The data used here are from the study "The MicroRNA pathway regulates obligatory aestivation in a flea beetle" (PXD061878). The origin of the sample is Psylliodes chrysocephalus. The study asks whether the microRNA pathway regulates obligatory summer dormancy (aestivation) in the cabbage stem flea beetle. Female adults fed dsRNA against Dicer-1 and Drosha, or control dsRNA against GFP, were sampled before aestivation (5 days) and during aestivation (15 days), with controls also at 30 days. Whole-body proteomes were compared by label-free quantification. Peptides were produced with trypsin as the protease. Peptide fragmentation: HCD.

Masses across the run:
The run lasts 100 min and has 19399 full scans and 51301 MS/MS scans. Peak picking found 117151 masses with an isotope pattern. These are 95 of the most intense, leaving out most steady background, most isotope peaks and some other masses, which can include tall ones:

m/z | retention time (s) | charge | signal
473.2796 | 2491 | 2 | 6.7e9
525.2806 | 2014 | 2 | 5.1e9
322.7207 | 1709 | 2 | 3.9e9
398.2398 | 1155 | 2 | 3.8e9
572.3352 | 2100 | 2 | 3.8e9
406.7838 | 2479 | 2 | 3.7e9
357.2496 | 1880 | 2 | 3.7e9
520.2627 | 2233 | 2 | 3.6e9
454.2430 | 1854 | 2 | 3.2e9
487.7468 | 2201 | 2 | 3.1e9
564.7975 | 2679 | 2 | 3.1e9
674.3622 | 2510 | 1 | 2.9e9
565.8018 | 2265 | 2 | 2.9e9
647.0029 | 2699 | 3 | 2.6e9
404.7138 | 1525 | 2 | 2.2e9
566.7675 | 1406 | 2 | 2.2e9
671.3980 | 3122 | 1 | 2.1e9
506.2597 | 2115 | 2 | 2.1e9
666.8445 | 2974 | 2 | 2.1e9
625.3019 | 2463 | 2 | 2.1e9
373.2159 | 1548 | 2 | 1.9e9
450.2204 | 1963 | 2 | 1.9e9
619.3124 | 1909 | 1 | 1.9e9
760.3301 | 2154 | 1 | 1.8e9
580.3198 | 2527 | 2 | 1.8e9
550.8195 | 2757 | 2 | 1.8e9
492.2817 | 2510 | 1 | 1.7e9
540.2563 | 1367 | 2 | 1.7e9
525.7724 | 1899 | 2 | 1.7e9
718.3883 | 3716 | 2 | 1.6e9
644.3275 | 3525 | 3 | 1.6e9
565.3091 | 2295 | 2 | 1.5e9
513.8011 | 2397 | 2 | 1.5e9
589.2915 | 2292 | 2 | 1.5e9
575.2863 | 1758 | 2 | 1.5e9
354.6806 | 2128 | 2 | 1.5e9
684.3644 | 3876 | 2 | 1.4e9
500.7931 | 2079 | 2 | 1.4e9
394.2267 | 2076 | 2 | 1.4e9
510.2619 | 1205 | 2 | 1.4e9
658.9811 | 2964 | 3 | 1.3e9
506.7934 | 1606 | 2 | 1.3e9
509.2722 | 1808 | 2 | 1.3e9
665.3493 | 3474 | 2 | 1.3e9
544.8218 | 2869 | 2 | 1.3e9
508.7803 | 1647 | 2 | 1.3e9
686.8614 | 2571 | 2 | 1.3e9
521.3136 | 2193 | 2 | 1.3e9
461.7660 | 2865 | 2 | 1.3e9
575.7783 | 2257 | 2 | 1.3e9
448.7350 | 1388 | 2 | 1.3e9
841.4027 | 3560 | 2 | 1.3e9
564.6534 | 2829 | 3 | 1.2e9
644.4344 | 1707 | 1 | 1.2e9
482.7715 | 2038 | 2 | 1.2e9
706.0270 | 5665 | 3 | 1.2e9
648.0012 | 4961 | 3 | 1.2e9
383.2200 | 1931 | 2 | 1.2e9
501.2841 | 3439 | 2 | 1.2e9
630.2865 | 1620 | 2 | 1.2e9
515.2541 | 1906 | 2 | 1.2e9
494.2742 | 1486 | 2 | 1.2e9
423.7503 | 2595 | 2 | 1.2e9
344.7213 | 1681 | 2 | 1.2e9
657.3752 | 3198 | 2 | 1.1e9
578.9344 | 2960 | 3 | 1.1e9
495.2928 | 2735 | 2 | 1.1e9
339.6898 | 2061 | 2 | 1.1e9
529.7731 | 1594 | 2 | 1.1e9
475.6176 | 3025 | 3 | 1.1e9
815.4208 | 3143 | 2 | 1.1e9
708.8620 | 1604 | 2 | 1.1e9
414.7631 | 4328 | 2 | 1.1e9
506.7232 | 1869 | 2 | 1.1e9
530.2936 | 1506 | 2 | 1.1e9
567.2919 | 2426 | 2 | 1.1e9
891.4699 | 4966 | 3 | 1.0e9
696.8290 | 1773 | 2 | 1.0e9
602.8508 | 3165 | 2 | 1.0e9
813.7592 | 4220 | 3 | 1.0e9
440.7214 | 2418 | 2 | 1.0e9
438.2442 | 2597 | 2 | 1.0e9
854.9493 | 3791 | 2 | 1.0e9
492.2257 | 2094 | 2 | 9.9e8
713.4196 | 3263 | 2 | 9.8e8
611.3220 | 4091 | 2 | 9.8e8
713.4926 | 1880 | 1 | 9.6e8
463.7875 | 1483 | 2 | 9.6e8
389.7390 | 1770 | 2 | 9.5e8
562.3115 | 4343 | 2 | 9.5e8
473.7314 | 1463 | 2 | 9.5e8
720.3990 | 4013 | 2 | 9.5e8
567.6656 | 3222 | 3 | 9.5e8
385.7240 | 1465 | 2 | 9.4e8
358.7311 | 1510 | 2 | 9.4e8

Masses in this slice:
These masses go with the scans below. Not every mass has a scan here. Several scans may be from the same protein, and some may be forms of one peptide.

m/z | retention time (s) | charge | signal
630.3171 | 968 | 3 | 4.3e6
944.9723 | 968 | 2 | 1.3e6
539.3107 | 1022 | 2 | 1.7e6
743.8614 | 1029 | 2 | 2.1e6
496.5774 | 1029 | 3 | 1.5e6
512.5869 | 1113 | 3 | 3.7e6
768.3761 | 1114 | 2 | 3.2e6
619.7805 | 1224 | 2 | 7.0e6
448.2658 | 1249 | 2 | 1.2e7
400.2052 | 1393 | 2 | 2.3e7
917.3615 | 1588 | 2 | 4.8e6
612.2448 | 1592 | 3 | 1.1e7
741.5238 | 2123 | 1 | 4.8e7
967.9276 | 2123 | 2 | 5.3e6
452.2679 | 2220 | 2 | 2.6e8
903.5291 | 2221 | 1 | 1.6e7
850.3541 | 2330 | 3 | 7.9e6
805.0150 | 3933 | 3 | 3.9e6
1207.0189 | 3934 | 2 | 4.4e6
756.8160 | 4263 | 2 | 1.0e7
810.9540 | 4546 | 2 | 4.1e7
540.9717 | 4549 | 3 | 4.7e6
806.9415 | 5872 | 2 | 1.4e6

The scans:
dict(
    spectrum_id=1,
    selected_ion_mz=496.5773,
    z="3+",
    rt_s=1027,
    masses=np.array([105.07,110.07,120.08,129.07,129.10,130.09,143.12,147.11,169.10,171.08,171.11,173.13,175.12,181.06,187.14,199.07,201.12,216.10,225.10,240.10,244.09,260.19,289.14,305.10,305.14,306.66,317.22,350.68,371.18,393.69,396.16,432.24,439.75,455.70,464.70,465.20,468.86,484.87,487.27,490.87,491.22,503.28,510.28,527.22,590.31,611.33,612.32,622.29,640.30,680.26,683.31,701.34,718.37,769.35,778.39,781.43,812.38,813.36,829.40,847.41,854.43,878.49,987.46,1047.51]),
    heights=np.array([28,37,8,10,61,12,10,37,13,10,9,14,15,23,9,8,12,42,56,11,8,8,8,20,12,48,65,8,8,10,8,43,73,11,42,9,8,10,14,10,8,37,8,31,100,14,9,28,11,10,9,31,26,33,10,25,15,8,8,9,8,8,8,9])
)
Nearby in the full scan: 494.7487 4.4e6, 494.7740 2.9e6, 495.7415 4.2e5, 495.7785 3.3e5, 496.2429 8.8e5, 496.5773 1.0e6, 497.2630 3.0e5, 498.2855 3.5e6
Putative peptide: SQSHSIEQSADGLK with an M+1 precursor (firm, 99%)
Source protein: PDZ and LIM domain protein Zasp (PSYICH_LOCUS8488, A0A9P0CZ39)
Assignments: 147.11 = y1, 260.19 = y2, 317.22 = y3, 432.24 = y4, 503.28 = y5, 590.31 = y6, 718.37 = y7, 847.41 = y8, 216.10 = b2, 527.22 = b5, 640.30 = b6, 769.35 = b7, 129.10 = y1-H2O, 130.09 = y1-NH3, 701.34 = y7-NH3, 350.68 = y7-H2O++, 829.40 = y8-H2O, 199.07 = b2-NH3, 622.29 = b6-H2O, 143.12 = int(GL-CO), 171.11 = int(GL), 173.13 = int(SI-CO), 201.12 = int(SI), 225.10 = int(SH), 244.09 = int(ADG), 110.07 = imm. H

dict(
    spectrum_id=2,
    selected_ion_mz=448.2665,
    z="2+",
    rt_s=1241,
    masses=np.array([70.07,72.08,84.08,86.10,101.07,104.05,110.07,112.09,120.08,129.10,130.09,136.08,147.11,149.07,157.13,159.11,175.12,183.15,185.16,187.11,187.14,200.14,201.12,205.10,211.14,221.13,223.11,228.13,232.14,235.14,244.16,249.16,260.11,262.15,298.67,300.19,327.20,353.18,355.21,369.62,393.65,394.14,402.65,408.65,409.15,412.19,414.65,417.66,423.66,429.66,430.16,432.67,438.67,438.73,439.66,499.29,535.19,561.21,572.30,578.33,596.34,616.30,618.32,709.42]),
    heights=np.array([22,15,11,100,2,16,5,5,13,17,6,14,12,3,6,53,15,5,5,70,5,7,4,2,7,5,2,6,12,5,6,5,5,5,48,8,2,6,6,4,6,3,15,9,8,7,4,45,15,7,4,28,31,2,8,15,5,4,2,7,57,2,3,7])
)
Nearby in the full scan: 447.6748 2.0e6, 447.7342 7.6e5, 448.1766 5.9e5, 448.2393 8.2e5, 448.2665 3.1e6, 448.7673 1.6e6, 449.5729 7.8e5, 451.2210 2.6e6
Putative peptide: SVIPPGTPK (firm, 98%)
Source protein: PDZ and LIM domain protein Zasp (PSYICH_LOCUS8488, A0A9P0CZ39)
Assignments: 147.11 = y1, 244.16 = y2, 499.29 = y5, 596.34 = y6, 298.67 = y6++, 709.42 = y7, 355.21 = y7++, 187.11 = b2, 300.19 = b3, 129.10 = y1-H2O, 130.09 = y1-NH3, 327.20 = y3-H2O, 578.33 = y6-H2O, 159.11 = a2, 183.15 = int(IP-CO), 211.14 = int(IP), 353.18 = int(PPGT), 70.07 = imm. P, 72.08 = imm. V, 84.08 = imm. K-NH3, 86.10 = imm. L/I

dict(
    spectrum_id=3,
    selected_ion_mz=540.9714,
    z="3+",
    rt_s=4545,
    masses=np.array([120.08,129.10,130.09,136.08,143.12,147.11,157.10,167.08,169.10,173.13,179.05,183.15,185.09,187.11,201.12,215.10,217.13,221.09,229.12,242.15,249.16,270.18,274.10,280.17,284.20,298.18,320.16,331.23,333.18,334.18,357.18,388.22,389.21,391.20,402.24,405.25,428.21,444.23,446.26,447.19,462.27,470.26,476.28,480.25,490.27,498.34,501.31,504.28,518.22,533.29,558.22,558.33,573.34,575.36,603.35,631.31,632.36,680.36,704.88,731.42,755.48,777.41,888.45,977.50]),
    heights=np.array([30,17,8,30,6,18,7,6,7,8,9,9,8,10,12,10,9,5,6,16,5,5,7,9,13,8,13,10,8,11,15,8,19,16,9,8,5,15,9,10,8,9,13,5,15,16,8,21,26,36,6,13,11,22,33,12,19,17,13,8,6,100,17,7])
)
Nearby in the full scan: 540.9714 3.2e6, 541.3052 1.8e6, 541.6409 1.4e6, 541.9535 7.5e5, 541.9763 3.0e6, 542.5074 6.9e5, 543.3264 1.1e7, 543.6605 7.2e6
Putative peptide: VGYLGLIQPFSDAIK (firm, 99%)
Source protein: NADH-ubiquinone oxidoreductase chain 1 (nad1, A0A3G1GS68)
Assignments: 147.11 = y1, 331.23 = y3, 446.26 = y4, 533.29 = y5, 680.36 = y6, 777.41 = y7, 389.21 = y7++, 157.10 = b2, 320.16 = b3, 603.35 = b6, 130.09 = y1-NH3, 888.45 = y8-NH3, 444.23 = y8-H2O++, 129.10 = a2, 575.36 = a6, 221.09 = int(GY), 242.15 = int(IQ), 274.10 = int(SDA), 284.20 = int(LGL), 334.18 = int(GYL), 391.20 = int(GYLG), 447.19 = int(PFSD), 518.22 = int(PFSDA), 631.31 = int(PFSDAI), 120.08 = imm. F, 136.08 = imm. Y

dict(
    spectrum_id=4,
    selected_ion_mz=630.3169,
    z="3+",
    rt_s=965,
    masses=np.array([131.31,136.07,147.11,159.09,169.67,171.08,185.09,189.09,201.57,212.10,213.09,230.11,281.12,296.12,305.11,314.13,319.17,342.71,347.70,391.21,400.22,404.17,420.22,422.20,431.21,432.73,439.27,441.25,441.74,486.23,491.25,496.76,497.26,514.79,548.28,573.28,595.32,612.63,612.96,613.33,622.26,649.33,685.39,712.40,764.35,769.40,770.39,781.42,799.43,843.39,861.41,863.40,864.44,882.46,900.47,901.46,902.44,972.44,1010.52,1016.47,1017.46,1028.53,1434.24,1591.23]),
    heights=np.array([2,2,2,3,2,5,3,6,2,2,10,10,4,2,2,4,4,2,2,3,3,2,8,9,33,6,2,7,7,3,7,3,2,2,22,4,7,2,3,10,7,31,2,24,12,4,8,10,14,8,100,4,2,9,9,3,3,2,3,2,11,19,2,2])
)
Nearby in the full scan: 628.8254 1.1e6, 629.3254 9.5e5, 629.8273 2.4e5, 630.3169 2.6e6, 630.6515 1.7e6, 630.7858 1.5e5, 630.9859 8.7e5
Putative peptide: KPNVSSVSTQPDTGATSGR (firm, 99%)
Source protein: PDZ and LIM domain protein Zasp (PSYICH_LOCUS8488, A0A9P0CZ39)
Assignments: 319.17 = y3, 420.22 = y4, 491.25 = y5, 548.28 = y6, 649.33 = y7, 764.35 = y8, 861.41 = y9, 431.21 = y9++, 439.27 = b4, 613.33 = b6, 712.40 = b7, 799.43 = b8, 400.22 = b8++, 900.47 = b9, 1028.53 = b10, 843.39 = y9-H2O, 422.20 = y9-H2O++, 972.44 = y10-NH3, 486.23 = y10-H2O++, 595.32 = b6-H2O, 347.70 = b7-H2O++, 781.42 = b8-H2O, 391.21 = b8-H2O++, 882.46 = b9-H2O, 441.74 = b9-H2O++, 1010.52 = b10-H2O, 171.08 = int(ST-H2O), 185.09 = int(PD-CO), 189.09 = int(ST), 212.10 = int(PN), 213.09 = int(PD), 230.11 = int(TQ), 296.12 = int(PDT-H2O), 314.13 = int(PDT)

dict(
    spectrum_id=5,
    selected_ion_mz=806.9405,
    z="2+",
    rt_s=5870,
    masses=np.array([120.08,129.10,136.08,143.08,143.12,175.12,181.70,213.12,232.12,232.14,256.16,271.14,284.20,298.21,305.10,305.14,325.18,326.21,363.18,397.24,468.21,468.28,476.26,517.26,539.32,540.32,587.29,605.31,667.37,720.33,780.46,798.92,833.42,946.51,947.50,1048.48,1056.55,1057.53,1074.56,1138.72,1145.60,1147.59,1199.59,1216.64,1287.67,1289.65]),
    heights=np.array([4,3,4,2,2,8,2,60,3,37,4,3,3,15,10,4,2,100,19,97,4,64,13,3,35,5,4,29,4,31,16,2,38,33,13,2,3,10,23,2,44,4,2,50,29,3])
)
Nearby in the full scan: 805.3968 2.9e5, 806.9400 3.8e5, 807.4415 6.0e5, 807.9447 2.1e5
Putative peptide: (+42.01)-AVLAAAQLLDELMGR (firm, 99%)
Source protein: Luc7-like protein 3 (PSYICH_LOCUS13888, A0A9P0GKD6)
Assignments: 175.12 = y1, 232.14 = y2, 363.18 = y3, 476.26 = y4, 605.31 = y5, 720.33 = y6, 833.42 = y7, 946.51 = y8, 1074.56 = y9, 1145.60 = y10, 1216.64 = y11, 1287.67 = y12, 213.12 = b2, 326.21 = b3, 397.24 = b4, 468.28 = b5, 539.32 = b6, 667.37 = b7, 780.46 = b8, 587.29 = y5-H2O, 1056.55 = y9-H2O, 1057.53 = y9-NH3, 298.21 = a3, 143.08 = int(AA), 256.16 = int(LAA), 271.14 = int(AAQ), 284.20 = int(VLA)

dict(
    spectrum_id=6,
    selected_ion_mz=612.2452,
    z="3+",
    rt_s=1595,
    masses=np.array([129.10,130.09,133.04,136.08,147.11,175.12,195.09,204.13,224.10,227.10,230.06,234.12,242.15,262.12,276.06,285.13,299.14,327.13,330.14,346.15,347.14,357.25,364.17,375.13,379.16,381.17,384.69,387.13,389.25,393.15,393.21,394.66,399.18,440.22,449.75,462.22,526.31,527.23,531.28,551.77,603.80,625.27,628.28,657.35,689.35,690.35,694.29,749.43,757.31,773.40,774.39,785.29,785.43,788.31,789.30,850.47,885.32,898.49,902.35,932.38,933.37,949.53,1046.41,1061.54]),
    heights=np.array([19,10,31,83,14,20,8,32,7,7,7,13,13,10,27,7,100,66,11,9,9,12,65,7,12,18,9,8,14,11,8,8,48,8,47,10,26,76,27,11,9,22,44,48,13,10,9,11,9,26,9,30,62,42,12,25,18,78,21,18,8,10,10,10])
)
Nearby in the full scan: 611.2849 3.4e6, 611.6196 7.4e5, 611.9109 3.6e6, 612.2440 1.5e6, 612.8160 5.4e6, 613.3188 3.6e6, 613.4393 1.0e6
Putative peptide: NFHPEC(+57.02)FNC(+57.02)TYC(+57.02)GK with an M+1 precursor (firm, 99%)
Source protein: PDZ and LIM domain protein Zasp (PSYICH_LOCUS8488, A0A9P0CZ39)
Assignments: 147.11 = y1, 204.13 = y2, 364.17 = y3, 527.23 = y4, 628.28 = y5, 788.31 = y6, 394.66 = y6++, 902.35 = y7, 262.12 = b2, 399.18 = b3, 625.27 = b5, 393.15 = b6++, 932.38 = b7, 1046.41 = b8, 129.10 = y1-H2O, 130.09 = y1-NH3, 346.15 = y3-H2O, 347.14 = y3-NH3, 885.32 = y7-NH3, 381.17 = b3-H2O, 234.12 = a2, 387.13 = int(PEC(+57.02)), 133.04 = imm. C(cam), 136.08 = imm. Y

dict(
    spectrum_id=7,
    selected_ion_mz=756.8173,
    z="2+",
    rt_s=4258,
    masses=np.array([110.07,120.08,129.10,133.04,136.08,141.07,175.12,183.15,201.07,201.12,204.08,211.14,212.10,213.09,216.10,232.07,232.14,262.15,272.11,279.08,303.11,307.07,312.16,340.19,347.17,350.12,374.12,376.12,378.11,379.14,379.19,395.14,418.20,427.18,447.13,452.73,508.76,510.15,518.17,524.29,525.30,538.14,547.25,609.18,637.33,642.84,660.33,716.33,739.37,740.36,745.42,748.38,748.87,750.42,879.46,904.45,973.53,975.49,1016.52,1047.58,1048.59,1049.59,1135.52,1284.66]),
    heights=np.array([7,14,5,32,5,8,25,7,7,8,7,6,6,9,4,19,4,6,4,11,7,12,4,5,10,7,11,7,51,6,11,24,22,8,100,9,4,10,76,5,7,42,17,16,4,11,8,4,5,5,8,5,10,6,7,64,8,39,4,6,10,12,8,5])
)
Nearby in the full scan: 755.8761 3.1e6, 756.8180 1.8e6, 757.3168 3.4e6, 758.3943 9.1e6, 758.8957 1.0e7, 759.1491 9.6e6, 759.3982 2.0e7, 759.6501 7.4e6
Putative peptide: C(+39.99)YAC(+57.02)AFPIEAGDR (fair, 75%)
Source protein: PDZ and LIM domain protein Zasp (PSYICH_LOCUS8488, A0A9P0CZ39), if the peptide is right
Assignments: 175.12 = y1, 347.17 = y3, 418.20 = y4, 547.25 = y5, 660.33 = y6, 904.45 = y8, 452.73 = y8++, 975.49 = y9, 1135.52 = y10, 307.07 = b2, 378.11 = b3, 538.14 = b4, 609.18 = b5, 739.37 = y7-H2O, 740.36 = y7-NH3, 279.08 = a2, 350.12 = a3, 510.15 = a4, 183.15 = int(PI-CO), 204.08 = int(AC(+57.02)-CO), 211.14 = int(PI), 232.07 = int(AC(+57.02)), 303.11 = int(AC(+57.02)A), 340.19 = int(PIE), 379.14 = int(C(+57.02)AF), 395.14 = int(YAC(+57.02)), 120.08 = imm. F, 133.04 = imm. C(cam), 136.08 = imm. Y

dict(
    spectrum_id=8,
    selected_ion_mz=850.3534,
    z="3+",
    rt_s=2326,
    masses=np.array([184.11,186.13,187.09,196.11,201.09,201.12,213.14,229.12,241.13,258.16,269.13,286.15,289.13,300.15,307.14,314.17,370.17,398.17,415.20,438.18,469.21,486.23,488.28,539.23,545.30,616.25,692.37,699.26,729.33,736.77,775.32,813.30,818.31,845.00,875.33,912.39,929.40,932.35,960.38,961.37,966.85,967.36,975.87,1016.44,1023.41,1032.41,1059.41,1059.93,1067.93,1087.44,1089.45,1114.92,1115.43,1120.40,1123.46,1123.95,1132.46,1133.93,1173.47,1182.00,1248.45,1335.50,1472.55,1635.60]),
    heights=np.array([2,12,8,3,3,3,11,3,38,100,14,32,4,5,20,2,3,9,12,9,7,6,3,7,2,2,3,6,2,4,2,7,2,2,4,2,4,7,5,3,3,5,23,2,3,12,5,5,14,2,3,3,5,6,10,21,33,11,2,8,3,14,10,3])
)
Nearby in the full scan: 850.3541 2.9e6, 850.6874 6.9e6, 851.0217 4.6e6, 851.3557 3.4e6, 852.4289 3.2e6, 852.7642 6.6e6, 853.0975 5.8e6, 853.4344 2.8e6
Putative peptide: WVEALSNNYHSQC(+57.02)FNC(+57.02)TMC(+57.02)K (firm, 99%)
Source protein: PDZ and LIM domain protein Zasp (PSYICH_LOCUS8488, A0A9P0CZ39)
Assignments: 307.14 = y2, 438.18 = y3, 539.23 = y4, 699.26 = y5, 813.30 = y6, 960.38 = y7, 1120.40 = y8, 1248.45 = y9, 1335.50 = y10, 1472.55 = y11, 736.77 = y11++, 1635.60 = y12, 818.31 = y12++, 875.33 = y13++, 932.35 = y14++, 975.87 = y15++, 1032.41 = y16++, 1067.93 = y17++, 1132.46 = y18++, 1182.00 = y19++, 286.15 = b2, 415.20 = b3, 486.23 = b4, 289.13 = y2-H2O, 966.85 = y15-H2O++, 967.36 = y15-NH3++, 1023.41 = y16-H2O++, 1059.41 = y17-NH3++, 1123.46 = y18-H2O++, 1123.95 = y18-NH3++, 1173.47 = y19-NH3++, 258.16 = a2, 201.09 = int(EA), 201.12 = int(LS), 229.12 = int(VE), 300.15 = int(VEA), 314.17 = int(EAL)

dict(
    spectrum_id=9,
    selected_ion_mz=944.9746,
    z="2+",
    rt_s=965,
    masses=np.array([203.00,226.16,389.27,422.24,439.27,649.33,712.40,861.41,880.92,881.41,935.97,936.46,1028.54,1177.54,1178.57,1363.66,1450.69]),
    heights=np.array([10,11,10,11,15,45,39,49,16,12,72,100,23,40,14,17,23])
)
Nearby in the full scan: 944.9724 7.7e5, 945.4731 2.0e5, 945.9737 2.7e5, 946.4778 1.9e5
Same neutral mass as scan 4, in a different charge state and at about the same time. Shared peaks include scan 4's b4, b7, b10, y7 and y9.
Putative peptide: KPNVSSVSTQPDTGATSGR (good, 90%)
Source protein: PDZ and LIM domain protein Zasp (PSYICH_LOCUS8488, A0A9P0CZ39)
Assignments: 649.33 = y7, 861.41 = y9, 1177.54 = y12, 1363.66 = y14, 1450.69 = y15, 880.92 = y18++, 226.16 = b2, 439.27 = b4, 712.40 = b7, 1028.54 = b10, 422.24 = b4-NH3, 935.97 = precursor-H2O++, 936.46 = precursor-NH3++

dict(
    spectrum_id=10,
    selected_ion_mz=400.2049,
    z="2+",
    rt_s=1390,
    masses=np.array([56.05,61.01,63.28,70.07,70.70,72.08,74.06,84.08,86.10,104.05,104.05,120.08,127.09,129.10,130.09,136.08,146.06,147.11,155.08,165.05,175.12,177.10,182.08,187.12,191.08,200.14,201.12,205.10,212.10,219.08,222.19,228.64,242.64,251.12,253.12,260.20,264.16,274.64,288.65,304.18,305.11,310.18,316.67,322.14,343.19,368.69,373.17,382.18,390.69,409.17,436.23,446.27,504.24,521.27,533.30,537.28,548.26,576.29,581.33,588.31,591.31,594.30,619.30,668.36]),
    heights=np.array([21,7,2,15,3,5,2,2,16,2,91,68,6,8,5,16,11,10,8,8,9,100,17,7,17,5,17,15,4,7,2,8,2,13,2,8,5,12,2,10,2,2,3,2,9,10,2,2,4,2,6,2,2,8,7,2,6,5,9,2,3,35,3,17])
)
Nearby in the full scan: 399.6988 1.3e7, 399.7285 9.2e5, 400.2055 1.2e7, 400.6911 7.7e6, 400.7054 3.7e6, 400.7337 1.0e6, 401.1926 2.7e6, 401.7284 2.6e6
Putative peptide: MSSSFLK (fair, 80%)
Source protein: PDZ and LIM domain protein Zasp (PSYICH_LOCUS8488, A0A9P0CZ39), if the peptide is right
Assignments: 147.11 = y1, 260.20 = y2, 581.33 = y5, 668.36 = y6, 219.08 = b2, 129.10 = y1-H2O, 130.09 = y1-NH3, 191.08 = a2, 322.14 = int(SSF), 84.08 = imm. K-NH3, 86.10 = imm. L/I, 104.05 = imm. M, 120.08 = imm. F

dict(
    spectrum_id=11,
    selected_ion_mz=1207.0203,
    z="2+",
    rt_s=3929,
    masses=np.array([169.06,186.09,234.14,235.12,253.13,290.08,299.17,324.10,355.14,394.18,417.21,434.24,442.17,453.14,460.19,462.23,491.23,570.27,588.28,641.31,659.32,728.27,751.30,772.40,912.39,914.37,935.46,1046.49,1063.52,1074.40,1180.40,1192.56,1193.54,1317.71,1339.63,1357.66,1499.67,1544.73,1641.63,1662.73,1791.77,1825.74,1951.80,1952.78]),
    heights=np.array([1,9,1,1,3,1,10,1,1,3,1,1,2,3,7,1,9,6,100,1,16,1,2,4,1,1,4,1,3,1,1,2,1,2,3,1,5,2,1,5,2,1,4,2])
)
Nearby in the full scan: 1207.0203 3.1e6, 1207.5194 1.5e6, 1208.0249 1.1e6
Putative peptide: GQLYC(+57.02)EYC(+57.02)FEQYLAPPC(+57.02)SK (firm, 99%)
Source protein: PDZ and LIM domain protein Zasp (PSYICH_LOCUS8488, A0A9P0CZ39)
Assignments: 234.14 = y2, 394.18 = y3, 491.23 = y4, 588.28 = y5, 659.32 = y6, 772.40 = y7, 935.46 = y8, 1063.52 = y9, 1192.56 = y10, 1339.63 = y11, 1499.67 = y12, 1662.73 = y13, 1791.77 = y14, 1951.80 = y15, 186.09 = b2, 299.17 = b3, 462.23 = b4, 751.30 = b6, 914.37 = b7, 1074.40 = b8, 1641.63 = b12, 1825.74 = b14, 570.27 = y5-H2O, 641.31 = y6-H2O, 1046.49 = y9-NH3, 169.06 = b2-NH3, 434.24 = a4, 290.08 = int(C(+57.02)E), 324.10 = int(YC(+57.02)), 355.14 = int(PPC(+57.02)), 442.17 = int(PPC(+57.02)S), 453.14 = int(YC(+57.02)E)

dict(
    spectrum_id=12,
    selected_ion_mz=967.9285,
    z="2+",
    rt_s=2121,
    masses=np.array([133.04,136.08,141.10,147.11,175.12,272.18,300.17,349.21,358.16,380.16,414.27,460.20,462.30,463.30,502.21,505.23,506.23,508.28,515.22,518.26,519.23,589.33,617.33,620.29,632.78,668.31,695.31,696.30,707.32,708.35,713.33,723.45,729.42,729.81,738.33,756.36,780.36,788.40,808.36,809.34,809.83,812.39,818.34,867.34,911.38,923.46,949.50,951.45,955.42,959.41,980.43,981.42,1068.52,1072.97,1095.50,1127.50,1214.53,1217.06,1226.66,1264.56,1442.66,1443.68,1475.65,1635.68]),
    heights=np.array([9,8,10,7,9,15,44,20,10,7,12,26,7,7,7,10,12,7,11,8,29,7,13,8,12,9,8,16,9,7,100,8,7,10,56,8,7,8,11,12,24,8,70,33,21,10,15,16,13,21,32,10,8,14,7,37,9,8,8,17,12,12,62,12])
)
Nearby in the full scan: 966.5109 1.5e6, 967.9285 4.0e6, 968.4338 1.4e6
Putative peptide: IWC(+57.02)PNHFIC(+57.02)STPSC(+57.02)R (firm, 99%)
Source protein: PDZ and LIM domain protein Zasp (PSYICH_LOCUS8488, A0A9P0CZ39)
Assignments: 175.12 = y1, 519.23 = y4, 620.29 = y5, 707.32 = y6, 867.34 = y7, 980.43 = y8, 1127.50 = y9, 1264.56 = y10, 632.78 = y10++, 1475.65 = y12, 738.33 = y12++, 1635.68 = y13, 818.34 = y13++, 911.38 = y14++, 300.17 = b2, 460.20 = b3, 808.36 = b6, 955.42 = b7, 1068.52 = b8, 502.21 = y4-NH3, 809.34 = y13-H2O++, 809.83 = y13-NH3++, 272.18 = a2, 780.36 = a6, 959.41 = precursor-NH3++, 133.04 = imm. C(cam)

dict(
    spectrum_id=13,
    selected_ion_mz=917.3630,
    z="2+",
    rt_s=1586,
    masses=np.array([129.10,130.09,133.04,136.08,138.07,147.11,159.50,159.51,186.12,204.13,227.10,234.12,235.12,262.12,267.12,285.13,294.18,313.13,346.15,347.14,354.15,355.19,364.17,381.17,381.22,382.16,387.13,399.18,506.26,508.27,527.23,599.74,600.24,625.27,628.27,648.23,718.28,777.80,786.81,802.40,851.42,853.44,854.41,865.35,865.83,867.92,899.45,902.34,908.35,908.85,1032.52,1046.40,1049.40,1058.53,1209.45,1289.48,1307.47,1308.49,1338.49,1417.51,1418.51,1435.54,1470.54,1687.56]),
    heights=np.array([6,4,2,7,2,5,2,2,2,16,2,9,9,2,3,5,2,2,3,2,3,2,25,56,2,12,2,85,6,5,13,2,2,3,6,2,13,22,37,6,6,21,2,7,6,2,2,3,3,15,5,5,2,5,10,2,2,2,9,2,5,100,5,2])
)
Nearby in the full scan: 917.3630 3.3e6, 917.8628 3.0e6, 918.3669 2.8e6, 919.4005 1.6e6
Putative peptide: NFHPEC(+57.02)FNC(+57.02)TYC(+57.02)GK (firm, 99%)
Source protein: PDZ and LIM domain protein Zasp (PSYICH_LOCUS8488, A0A9P0CZ39)
Assignments: 147.11 = y1, 204.13 = y2, 364.17 = y3, 527.23 = y4, 628.27 = y5, 902.34 = y7, 1049.40 = y8, 1209.45 = y9, 1338.49 = y10, 1435.54 = y11, 718.28 = y11++, 786.81 = y12++, 262.12 = b2, 399.18 = b3, 625.27 = b5, 1046.40 = b8, 1307.47 = b10, 1470.54 = b11, 129.10 = y1-H2O, 130.09 = y1-NH3, 186.12 = y2-H2O, 346.15 = y3-H2O, 347.14 = y3-NH3, 1417.51 = y11-H2O, 1418.51 = y11-NH3, 777.80 = y12-H2O++, 381.17 = b3-H2O, 382.16 = b3-NH3, 1289.48 = b10-H2O, 234.12 = a2, 908.35 = precursor-H2O++, 908.85 = precursor-NH3++, 227.10 = int(PE), 235.12 = int(HP), 285.13 = int(FH), 387.13 = int(PEC(+57.02)), 133.04 = imm. C(cam), 136.08 = imm. Y

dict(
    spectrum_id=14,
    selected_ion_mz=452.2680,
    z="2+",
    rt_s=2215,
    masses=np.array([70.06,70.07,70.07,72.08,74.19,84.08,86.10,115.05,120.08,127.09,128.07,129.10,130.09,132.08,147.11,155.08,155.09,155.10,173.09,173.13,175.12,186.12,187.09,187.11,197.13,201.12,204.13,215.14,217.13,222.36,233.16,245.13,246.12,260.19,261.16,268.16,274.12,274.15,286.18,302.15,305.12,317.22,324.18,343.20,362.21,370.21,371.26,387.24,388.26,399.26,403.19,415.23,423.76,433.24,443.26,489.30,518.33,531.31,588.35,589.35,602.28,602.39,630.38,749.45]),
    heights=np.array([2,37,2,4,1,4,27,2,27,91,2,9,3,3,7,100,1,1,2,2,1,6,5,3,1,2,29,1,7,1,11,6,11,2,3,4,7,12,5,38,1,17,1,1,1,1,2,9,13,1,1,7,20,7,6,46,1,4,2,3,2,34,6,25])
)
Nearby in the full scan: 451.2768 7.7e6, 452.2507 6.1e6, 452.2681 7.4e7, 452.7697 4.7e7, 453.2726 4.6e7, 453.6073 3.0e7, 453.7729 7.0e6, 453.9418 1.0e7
Putative peptide: GPFITALGK (firm, 99%)
Source protein: PDZ and LIM domain protein Zasp (PSYICH_LOCUS8488, A0A9P0CZ39)
Assignments: 147.11 = y1, 204.13 = y2, 317.22 = y3, 388.26 = y4, 489.30 = y5, 602.39 = y6, 749.45 = y7, 423.76 = y8++, 155.08 = b2, 302.15 = b3, 415.23 = b4, 129.10 = y1-H2O, 130.09 = y1-NH3, 186.12 = y2-H2O, 187.11 = y2-NH3, 127.09 = a2, 274.15 = a3, 387.24 = a4, 443.26 = precursor-H2O++, 173.09 = int(TA), 197.13 = int(IT-H2O), 215.14 = int(IT), 217.13 = int(PF-CO), 233.16 = int(FI-CO), 245.13 = int(PF), 261.16 = int(FI), 268.16 = int(ITA-H2O), 286.18 = int(ITA), 343.20 = int(TALG), 362.21 = int(FIT), 399.26 = int(ITAL), 433.24 = int(FITA), 70.07 = imm. P, 84.08 = imm. K-NH3, 86.10 = imm. L/I, 120.08 = imm. F

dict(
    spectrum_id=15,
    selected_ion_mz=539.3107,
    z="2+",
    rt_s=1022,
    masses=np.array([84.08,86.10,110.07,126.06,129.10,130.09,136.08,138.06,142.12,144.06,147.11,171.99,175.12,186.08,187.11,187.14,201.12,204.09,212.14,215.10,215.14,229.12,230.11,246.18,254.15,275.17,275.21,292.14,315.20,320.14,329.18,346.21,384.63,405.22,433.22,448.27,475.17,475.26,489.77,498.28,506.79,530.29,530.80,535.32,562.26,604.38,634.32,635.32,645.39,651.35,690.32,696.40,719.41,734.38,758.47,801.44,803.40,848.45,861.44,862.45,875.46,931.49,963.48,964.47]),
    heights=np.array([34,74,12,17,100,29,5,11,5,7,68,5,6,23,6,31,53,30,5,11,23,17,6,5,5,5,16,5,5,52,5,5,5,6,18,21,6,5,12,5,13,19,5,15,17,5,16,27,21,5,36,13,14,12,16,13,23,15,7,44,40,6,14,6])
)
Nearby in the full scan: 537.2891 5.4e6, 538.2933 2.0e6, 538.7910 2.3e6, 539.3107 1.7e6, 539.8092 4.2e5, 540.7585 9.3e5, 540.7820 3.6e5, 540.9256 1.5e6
Putative peptide: (-17.03)-QAHLEQLKK (good, 90%)
Source protein: PDZ and LIM domain protein Zasp (PSYICH_LOCUS8488, A0A9P0CZ39)
Assignments: 147.11 = y1, 275.21 = y2, 645.39 = y5, 758.47 = y6, 448.27 = y7++, 320.14 = b3, 433.22 = b4, 562.26 = b5, 690.32 = b6, 803.40 = b7, 931.49 = b8, 129.10 = y1-H2O, 130.09 = y1-NH3, 292.14 = a3, 405.22 = a4, 84.08 = imm. K-NH3, 86.10 = imm. L/I, 110.07 = imm. H

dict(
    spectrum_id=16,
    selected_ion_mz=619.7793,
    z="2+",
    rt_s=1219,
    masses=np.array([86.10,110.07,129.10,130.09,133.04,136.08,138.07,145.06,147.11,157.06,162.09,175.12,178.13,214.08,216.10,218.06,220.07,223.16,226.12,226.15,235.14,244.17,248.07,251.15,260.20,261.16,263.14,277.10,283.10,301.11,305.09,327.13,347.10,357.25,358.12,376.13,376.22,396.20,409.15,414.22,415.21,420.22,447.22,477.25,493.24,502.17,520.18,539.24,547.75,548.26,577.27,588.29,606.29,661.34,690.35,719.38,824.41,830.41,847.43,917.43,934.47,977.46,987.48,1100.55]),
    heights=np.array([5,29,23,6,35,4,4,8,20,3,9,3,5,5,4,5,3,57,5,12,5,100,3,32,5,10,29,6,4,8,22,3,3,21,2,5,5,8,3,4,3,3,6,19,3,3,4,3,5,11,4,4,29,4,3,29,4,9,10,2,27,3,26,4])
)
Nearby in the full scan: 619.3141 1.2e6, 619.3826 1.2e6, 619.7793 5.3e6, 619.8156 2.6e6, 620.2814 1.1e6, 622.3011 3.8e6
Putative peptide: SGC(+57.02)SQIEGC(+57.02)LK (firm, 99%)
Source protein: PDZ and LIM domain protein Zasp (PSYICH_LOCUS8488, A0A9P0CZ39)
Assignments: 147.11 = y1, 260.20 = y2, 420.22 = y3, 477.25 = y4, 606.29 = y5, 719.38 = y6, 847.43 = y7, 934.47 = y8, 547.75 = y9++, 145.06 = b2, 305.09 = b3, 520.18 = b5, 129.10 = y1-H2O, 130.09 = y1-NH3, 588.29 = y5-H2O, 830.41 = y7-NH3, 415.21 = y7-H2O++, 539.24 = y9-NH3++, 502.17 = b5-H2O, 277.10 = a3, 347.10 = int(EGC(+57.02)), 358.12 = int(C(+57.02)SQ-H2O), 376.13 = int(C(+57.02)SQ), 86.10 = imm. L/I, 133.04 = imm. C(cam)

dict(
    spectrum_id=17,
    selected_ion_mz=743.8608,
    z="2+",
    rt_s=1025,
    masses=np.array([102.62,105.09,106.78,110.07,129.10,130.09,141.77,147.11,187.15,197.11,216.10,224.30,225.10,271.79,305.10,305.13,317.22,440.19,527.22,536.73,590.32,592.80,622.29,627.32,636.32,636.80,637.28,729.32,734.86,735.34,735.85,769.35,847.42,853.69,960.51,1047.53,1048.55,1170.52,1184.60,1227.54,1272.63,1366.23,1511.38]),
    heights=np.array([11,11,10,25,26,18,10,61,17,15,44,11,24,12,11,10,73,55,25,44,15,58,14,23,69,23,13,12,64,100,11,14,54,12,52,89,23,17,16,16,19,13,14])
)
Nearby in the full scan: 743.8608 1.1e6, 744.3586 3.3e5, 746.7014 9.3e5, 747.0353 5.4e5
Putative peptide: SQSHSIEQSADGLK (firm, 99%)
Source protein: PDZ and LIM domain protein Zasp (PSYICH_LOCUS8488, A0A9P0CZ39)
Assignments: 147.11 = y1, 317.22 = y3, 590.32 = y6, 847.42 = y8, 960.51 = y9, 1047.53 = y10, 1184.60 = y11, 592.80 = y11++, 636.32 = y12++, 216.10 = b2, 440.19 = b4, 527.22 = b5, 769.35 = b7, 1170.52 = b11, 1227.54 = b12, 129.10 = y1-H2O, 130.09 = y1-NH3, 627.32 = y12-H2O++, 622.29 = b6-H2O, 734.86 = precursor-H2O++, 735.34 = precursor-NH3++, 197.11 = int(SH-CO), 225.10 = int(SH), 110.07 = imm. H

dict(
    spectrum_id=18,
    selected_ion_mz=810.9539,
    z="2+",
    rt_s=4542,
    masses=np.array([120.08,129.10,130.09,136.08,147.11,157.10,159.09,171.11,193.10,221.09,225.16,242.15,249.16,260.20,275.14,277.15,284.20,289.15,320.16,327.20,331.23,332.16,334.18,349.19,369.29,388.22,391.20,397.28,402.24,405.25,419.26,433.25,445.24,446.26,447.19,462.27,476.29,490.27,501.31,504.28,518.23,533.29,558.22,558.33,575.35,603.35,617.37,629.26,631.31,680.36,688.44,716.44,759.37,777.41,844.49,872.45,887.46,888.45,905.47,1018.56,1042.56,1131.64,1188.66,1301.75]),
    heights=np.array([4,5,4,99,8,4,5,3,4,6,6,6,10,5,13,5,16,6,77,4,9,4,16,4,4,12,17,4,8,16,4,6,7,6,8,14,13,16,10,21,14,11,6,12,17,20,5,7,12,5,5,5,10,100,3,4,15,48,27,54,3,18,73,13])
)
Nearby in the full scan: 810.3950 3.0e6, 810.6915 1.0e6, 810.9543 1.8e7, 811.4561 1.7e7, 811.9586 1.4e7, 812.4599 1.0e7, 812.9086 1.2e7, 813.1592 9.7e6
Same neutral mass as scan 3, at another charge and at about the same time. Recurring here: scan 3's b3, b6, y1, y3, y4, y5, y6 and y7.
Putative peptide: VGYLGLIQPFSDAIK (firm, 99%)
Source protein: NADH-ubiquinone oxidoreductase chain 1 (nad1, A0A3G1GS68)
Assignments: 147.11 = y1, 260.20 = y2, 331.23 = y3, 446.26 = y4, 533.29 = y5, 680.36 = y6, 777.41 = y7, 905.47 = y8, 1018.56 = y9, 1131.64 = y10, 1188.66 = y11, 1301.75 = y12, 157.10 = b2, 320.16 = b3, 433.25 = b4, 490.27 = b5, 603.35 = b6, 716.44 = b7, 844.49 = b8, 130.09 = y1-NH3, 887.46 = y8-H2O, 888.45 = y8-NH3, 129.10 = a2, 405.25 = a4, 462.27 = a5, 575.35 = a6, 171.11 = int(LG), 193.10 = int(GY-CO), 221.09 = int(GY), 242.15 = int(IQ), 249.16 = int(YL-CO), 277.15 = int(YL), 284.20 = int(LGL), 332.16 = int(PFS), 334.18 = int(GYL), 391.20 = int(GYLG), 397.28 = int(LGLI), 447.19 = int(PFSD), 518.23 = int(PFSDA), 631.31 = int(PFSDAI), 120.08 = imm. F, 136.08 = imm. Y

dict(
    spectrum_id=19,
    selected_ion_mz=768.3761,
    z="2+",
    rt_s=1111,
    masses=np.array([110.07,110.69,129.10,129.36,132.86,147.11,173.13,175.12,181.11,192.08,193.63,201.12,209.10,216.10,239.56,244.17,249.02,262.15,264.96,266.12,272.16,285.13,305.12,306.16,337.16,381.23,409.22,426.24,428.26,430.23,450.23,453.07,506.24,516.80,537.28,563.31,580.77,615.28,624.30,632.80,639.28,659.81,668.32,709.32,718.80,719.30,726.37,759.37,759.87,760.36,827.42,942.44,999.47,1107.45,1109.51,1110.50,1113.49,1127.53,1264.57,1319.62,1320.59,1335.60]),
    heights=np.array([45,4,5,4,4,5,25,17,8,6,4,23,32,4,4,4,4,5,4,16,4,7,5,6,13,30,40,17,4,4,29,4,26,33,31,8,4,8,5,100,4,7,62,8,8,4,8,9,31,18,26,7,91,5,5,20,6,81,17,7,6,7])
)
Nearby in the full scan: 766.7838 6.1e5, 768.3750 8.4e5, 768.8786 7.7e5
Putative peptide: SIAHQGDTYISTSR (firm, 99%)
Source protein: PDZ and LIM domain protein Zasp (PSYICH_LOCUS8488, A0A9P0CZ39)
Assignments: 175.12 = y1, 262.15 = y2, 450.23 = y4, 563.31 = y5, 726.37 = y6, 827.42 = y7, 942.44 = y8, 999.47 = y9, 1127.53 = y10, 1264.57 = y11, 632.80 = y11++, 1335.60 = y12, 668.32 = y12++, 201.12 = b2, 272.16 = b3, 409.22 = b4, 537.28 = b5, 709.32 = b7, 1109.51 = y10-H2O, 1110.50 = y10-NH3, 624.30 = y11-NH3++, 659.81 = y12-NH3++, 173.13 = a2, 244.17 = a3, 381.23 = a4, 759.37 = precursor-H2O++, 759.87 = precursor-NH3++, 181.11 = int(AH-CO), 209.10 = int(AH), 266.12 = int(HQ), 337.16 = int(AHQ), 110.07 = imm. H

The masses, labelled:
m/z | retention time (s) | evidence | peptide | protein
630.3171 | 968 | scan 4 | KPNVSSVSTQPDTGATSGR | PDZ and LIM domain protein Zasp (A0A9P0CZ39)
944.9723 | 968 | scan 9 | KPNVSSVSTQPDTGATSGR | PDZ and LIM domain protein Zasp (A0A9P0CZ39)
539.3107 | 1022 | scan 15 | (-17.03)-QAHLEQLKK | PDZ and LIM domain protein Zasp (A0A9P0CZ39)
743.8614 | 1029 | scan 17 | SQSHSIEQSADGLK | PDZ and LIM domain protein Zasp (A0A9P0CZ39)
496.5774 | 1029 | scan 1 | SQSHSIEQSADGLK with an M+1 precursor | PDZ and LIM domain protein Zasp (A0A9P0CZ39)
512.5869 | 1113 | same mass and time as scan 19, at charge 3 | SIAHQGDTYISTSR | PDZ and LIM domain protein Zasp (A0A9P0CZ39)
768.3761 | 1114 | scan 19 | SIAHQGDTYISTSR | PDZ and LIM domain protein Zasp (A0A9P0CZ39)
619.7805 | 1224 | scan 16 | SGC(+57.02)SQIEGC(+57.02)LK | PDZ and LIM domain protein Zasp (A0A9P0CZ39)
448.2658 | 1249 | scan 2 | SVIPPGTPK | PDZ and LIM domain protein Zasp (A0A9P0CZ39)
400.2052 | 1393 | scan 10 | MSSSFLK (uncertain) | PDZ and LIM domain protein Zasp (A0A9P0CZ39), if the peptide is right
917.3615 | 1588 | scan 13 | NFHPEC(+57.02)FNC(+57.02)TYC(+57.02)GK | PDZ and LIM domain protein Zasp (A0A9P0CZ39)
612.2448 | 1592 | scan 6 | NFHPEC(+57.02)FNC(+57.02)TYC(+57.02)GK with an M+1 precursor | PDZ and LIM domain protein Zasp (A0A9P0CZ39)
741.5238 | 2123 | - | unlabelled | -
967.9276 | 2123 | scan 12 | IWC(+57.02)PNHFIC(+57.02)STPSC(+57.02)R | PDZ and LIM domain protein Zasp (A0A9P0CZ39)
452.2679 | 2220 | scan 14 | GPFITALGK | PDZ and LIM domain protein Zasp (A0A9P0CZ39)
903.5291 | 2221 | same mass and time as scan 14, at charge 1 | GPFITALGK | PDZ and LIM domain protein Zasp (A0A9P0CZ39)
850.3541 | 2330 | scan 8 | WVEALSNNYHSQC(+57.02)FNC(+57.02)TMC(+57.02)K | PDZ and LIM domain protein Zasp (A0A9P0CZ39)
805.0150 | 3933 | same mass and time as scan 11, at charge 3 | GQLYC(+57.02)EYC(+57.02)FEQYLAPPC(+57.02)SK | PDZ and LIM domain protein Zasp (A0A9P0CZ39)
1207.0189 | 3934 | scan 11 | GQLYC(+57.02)EYC(+57.02)FEQYLAPPC(+57.02)SK | PDZ and LIM domain protein Zasp (A0A9P0CZ39)
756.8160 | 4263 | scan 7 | C(+39.99)YAC(+57.02)AFPIEAGDR (uncertain) | PDZ and LIM domain protein Zasp (A0A9P0CZ39), if the peptide is right
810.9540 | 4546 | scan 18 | VGYLGLIQPFSDAIK | nad1
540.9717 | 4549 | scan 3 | VGYLGLIQPFSDAIK | nad1
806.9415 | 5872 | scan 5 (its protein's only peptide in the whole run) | (+42.01)-AVLAAAQLLDELMGR | Luc7-like protein 3 (A0A9P0GKD6) (rests on one peptide)

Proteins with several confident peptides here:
- Scans 1, 2, 4, 6, 8, 9, 11, 12, 13, 14, 15, 16, 17 and 19: 11 peptides of PDZ and LIM domain protein Zasp (PSYICH_LOCUS8488, A0A9P0CZ39). These scans cover residues 1153-1166, 1172-1194, 1260-1270, 1315-1342, 1380-1403, 1416-1434, 1450-1463 and 1504-1523 of its 1545 residues. Scans 7 and 10 may belong here too.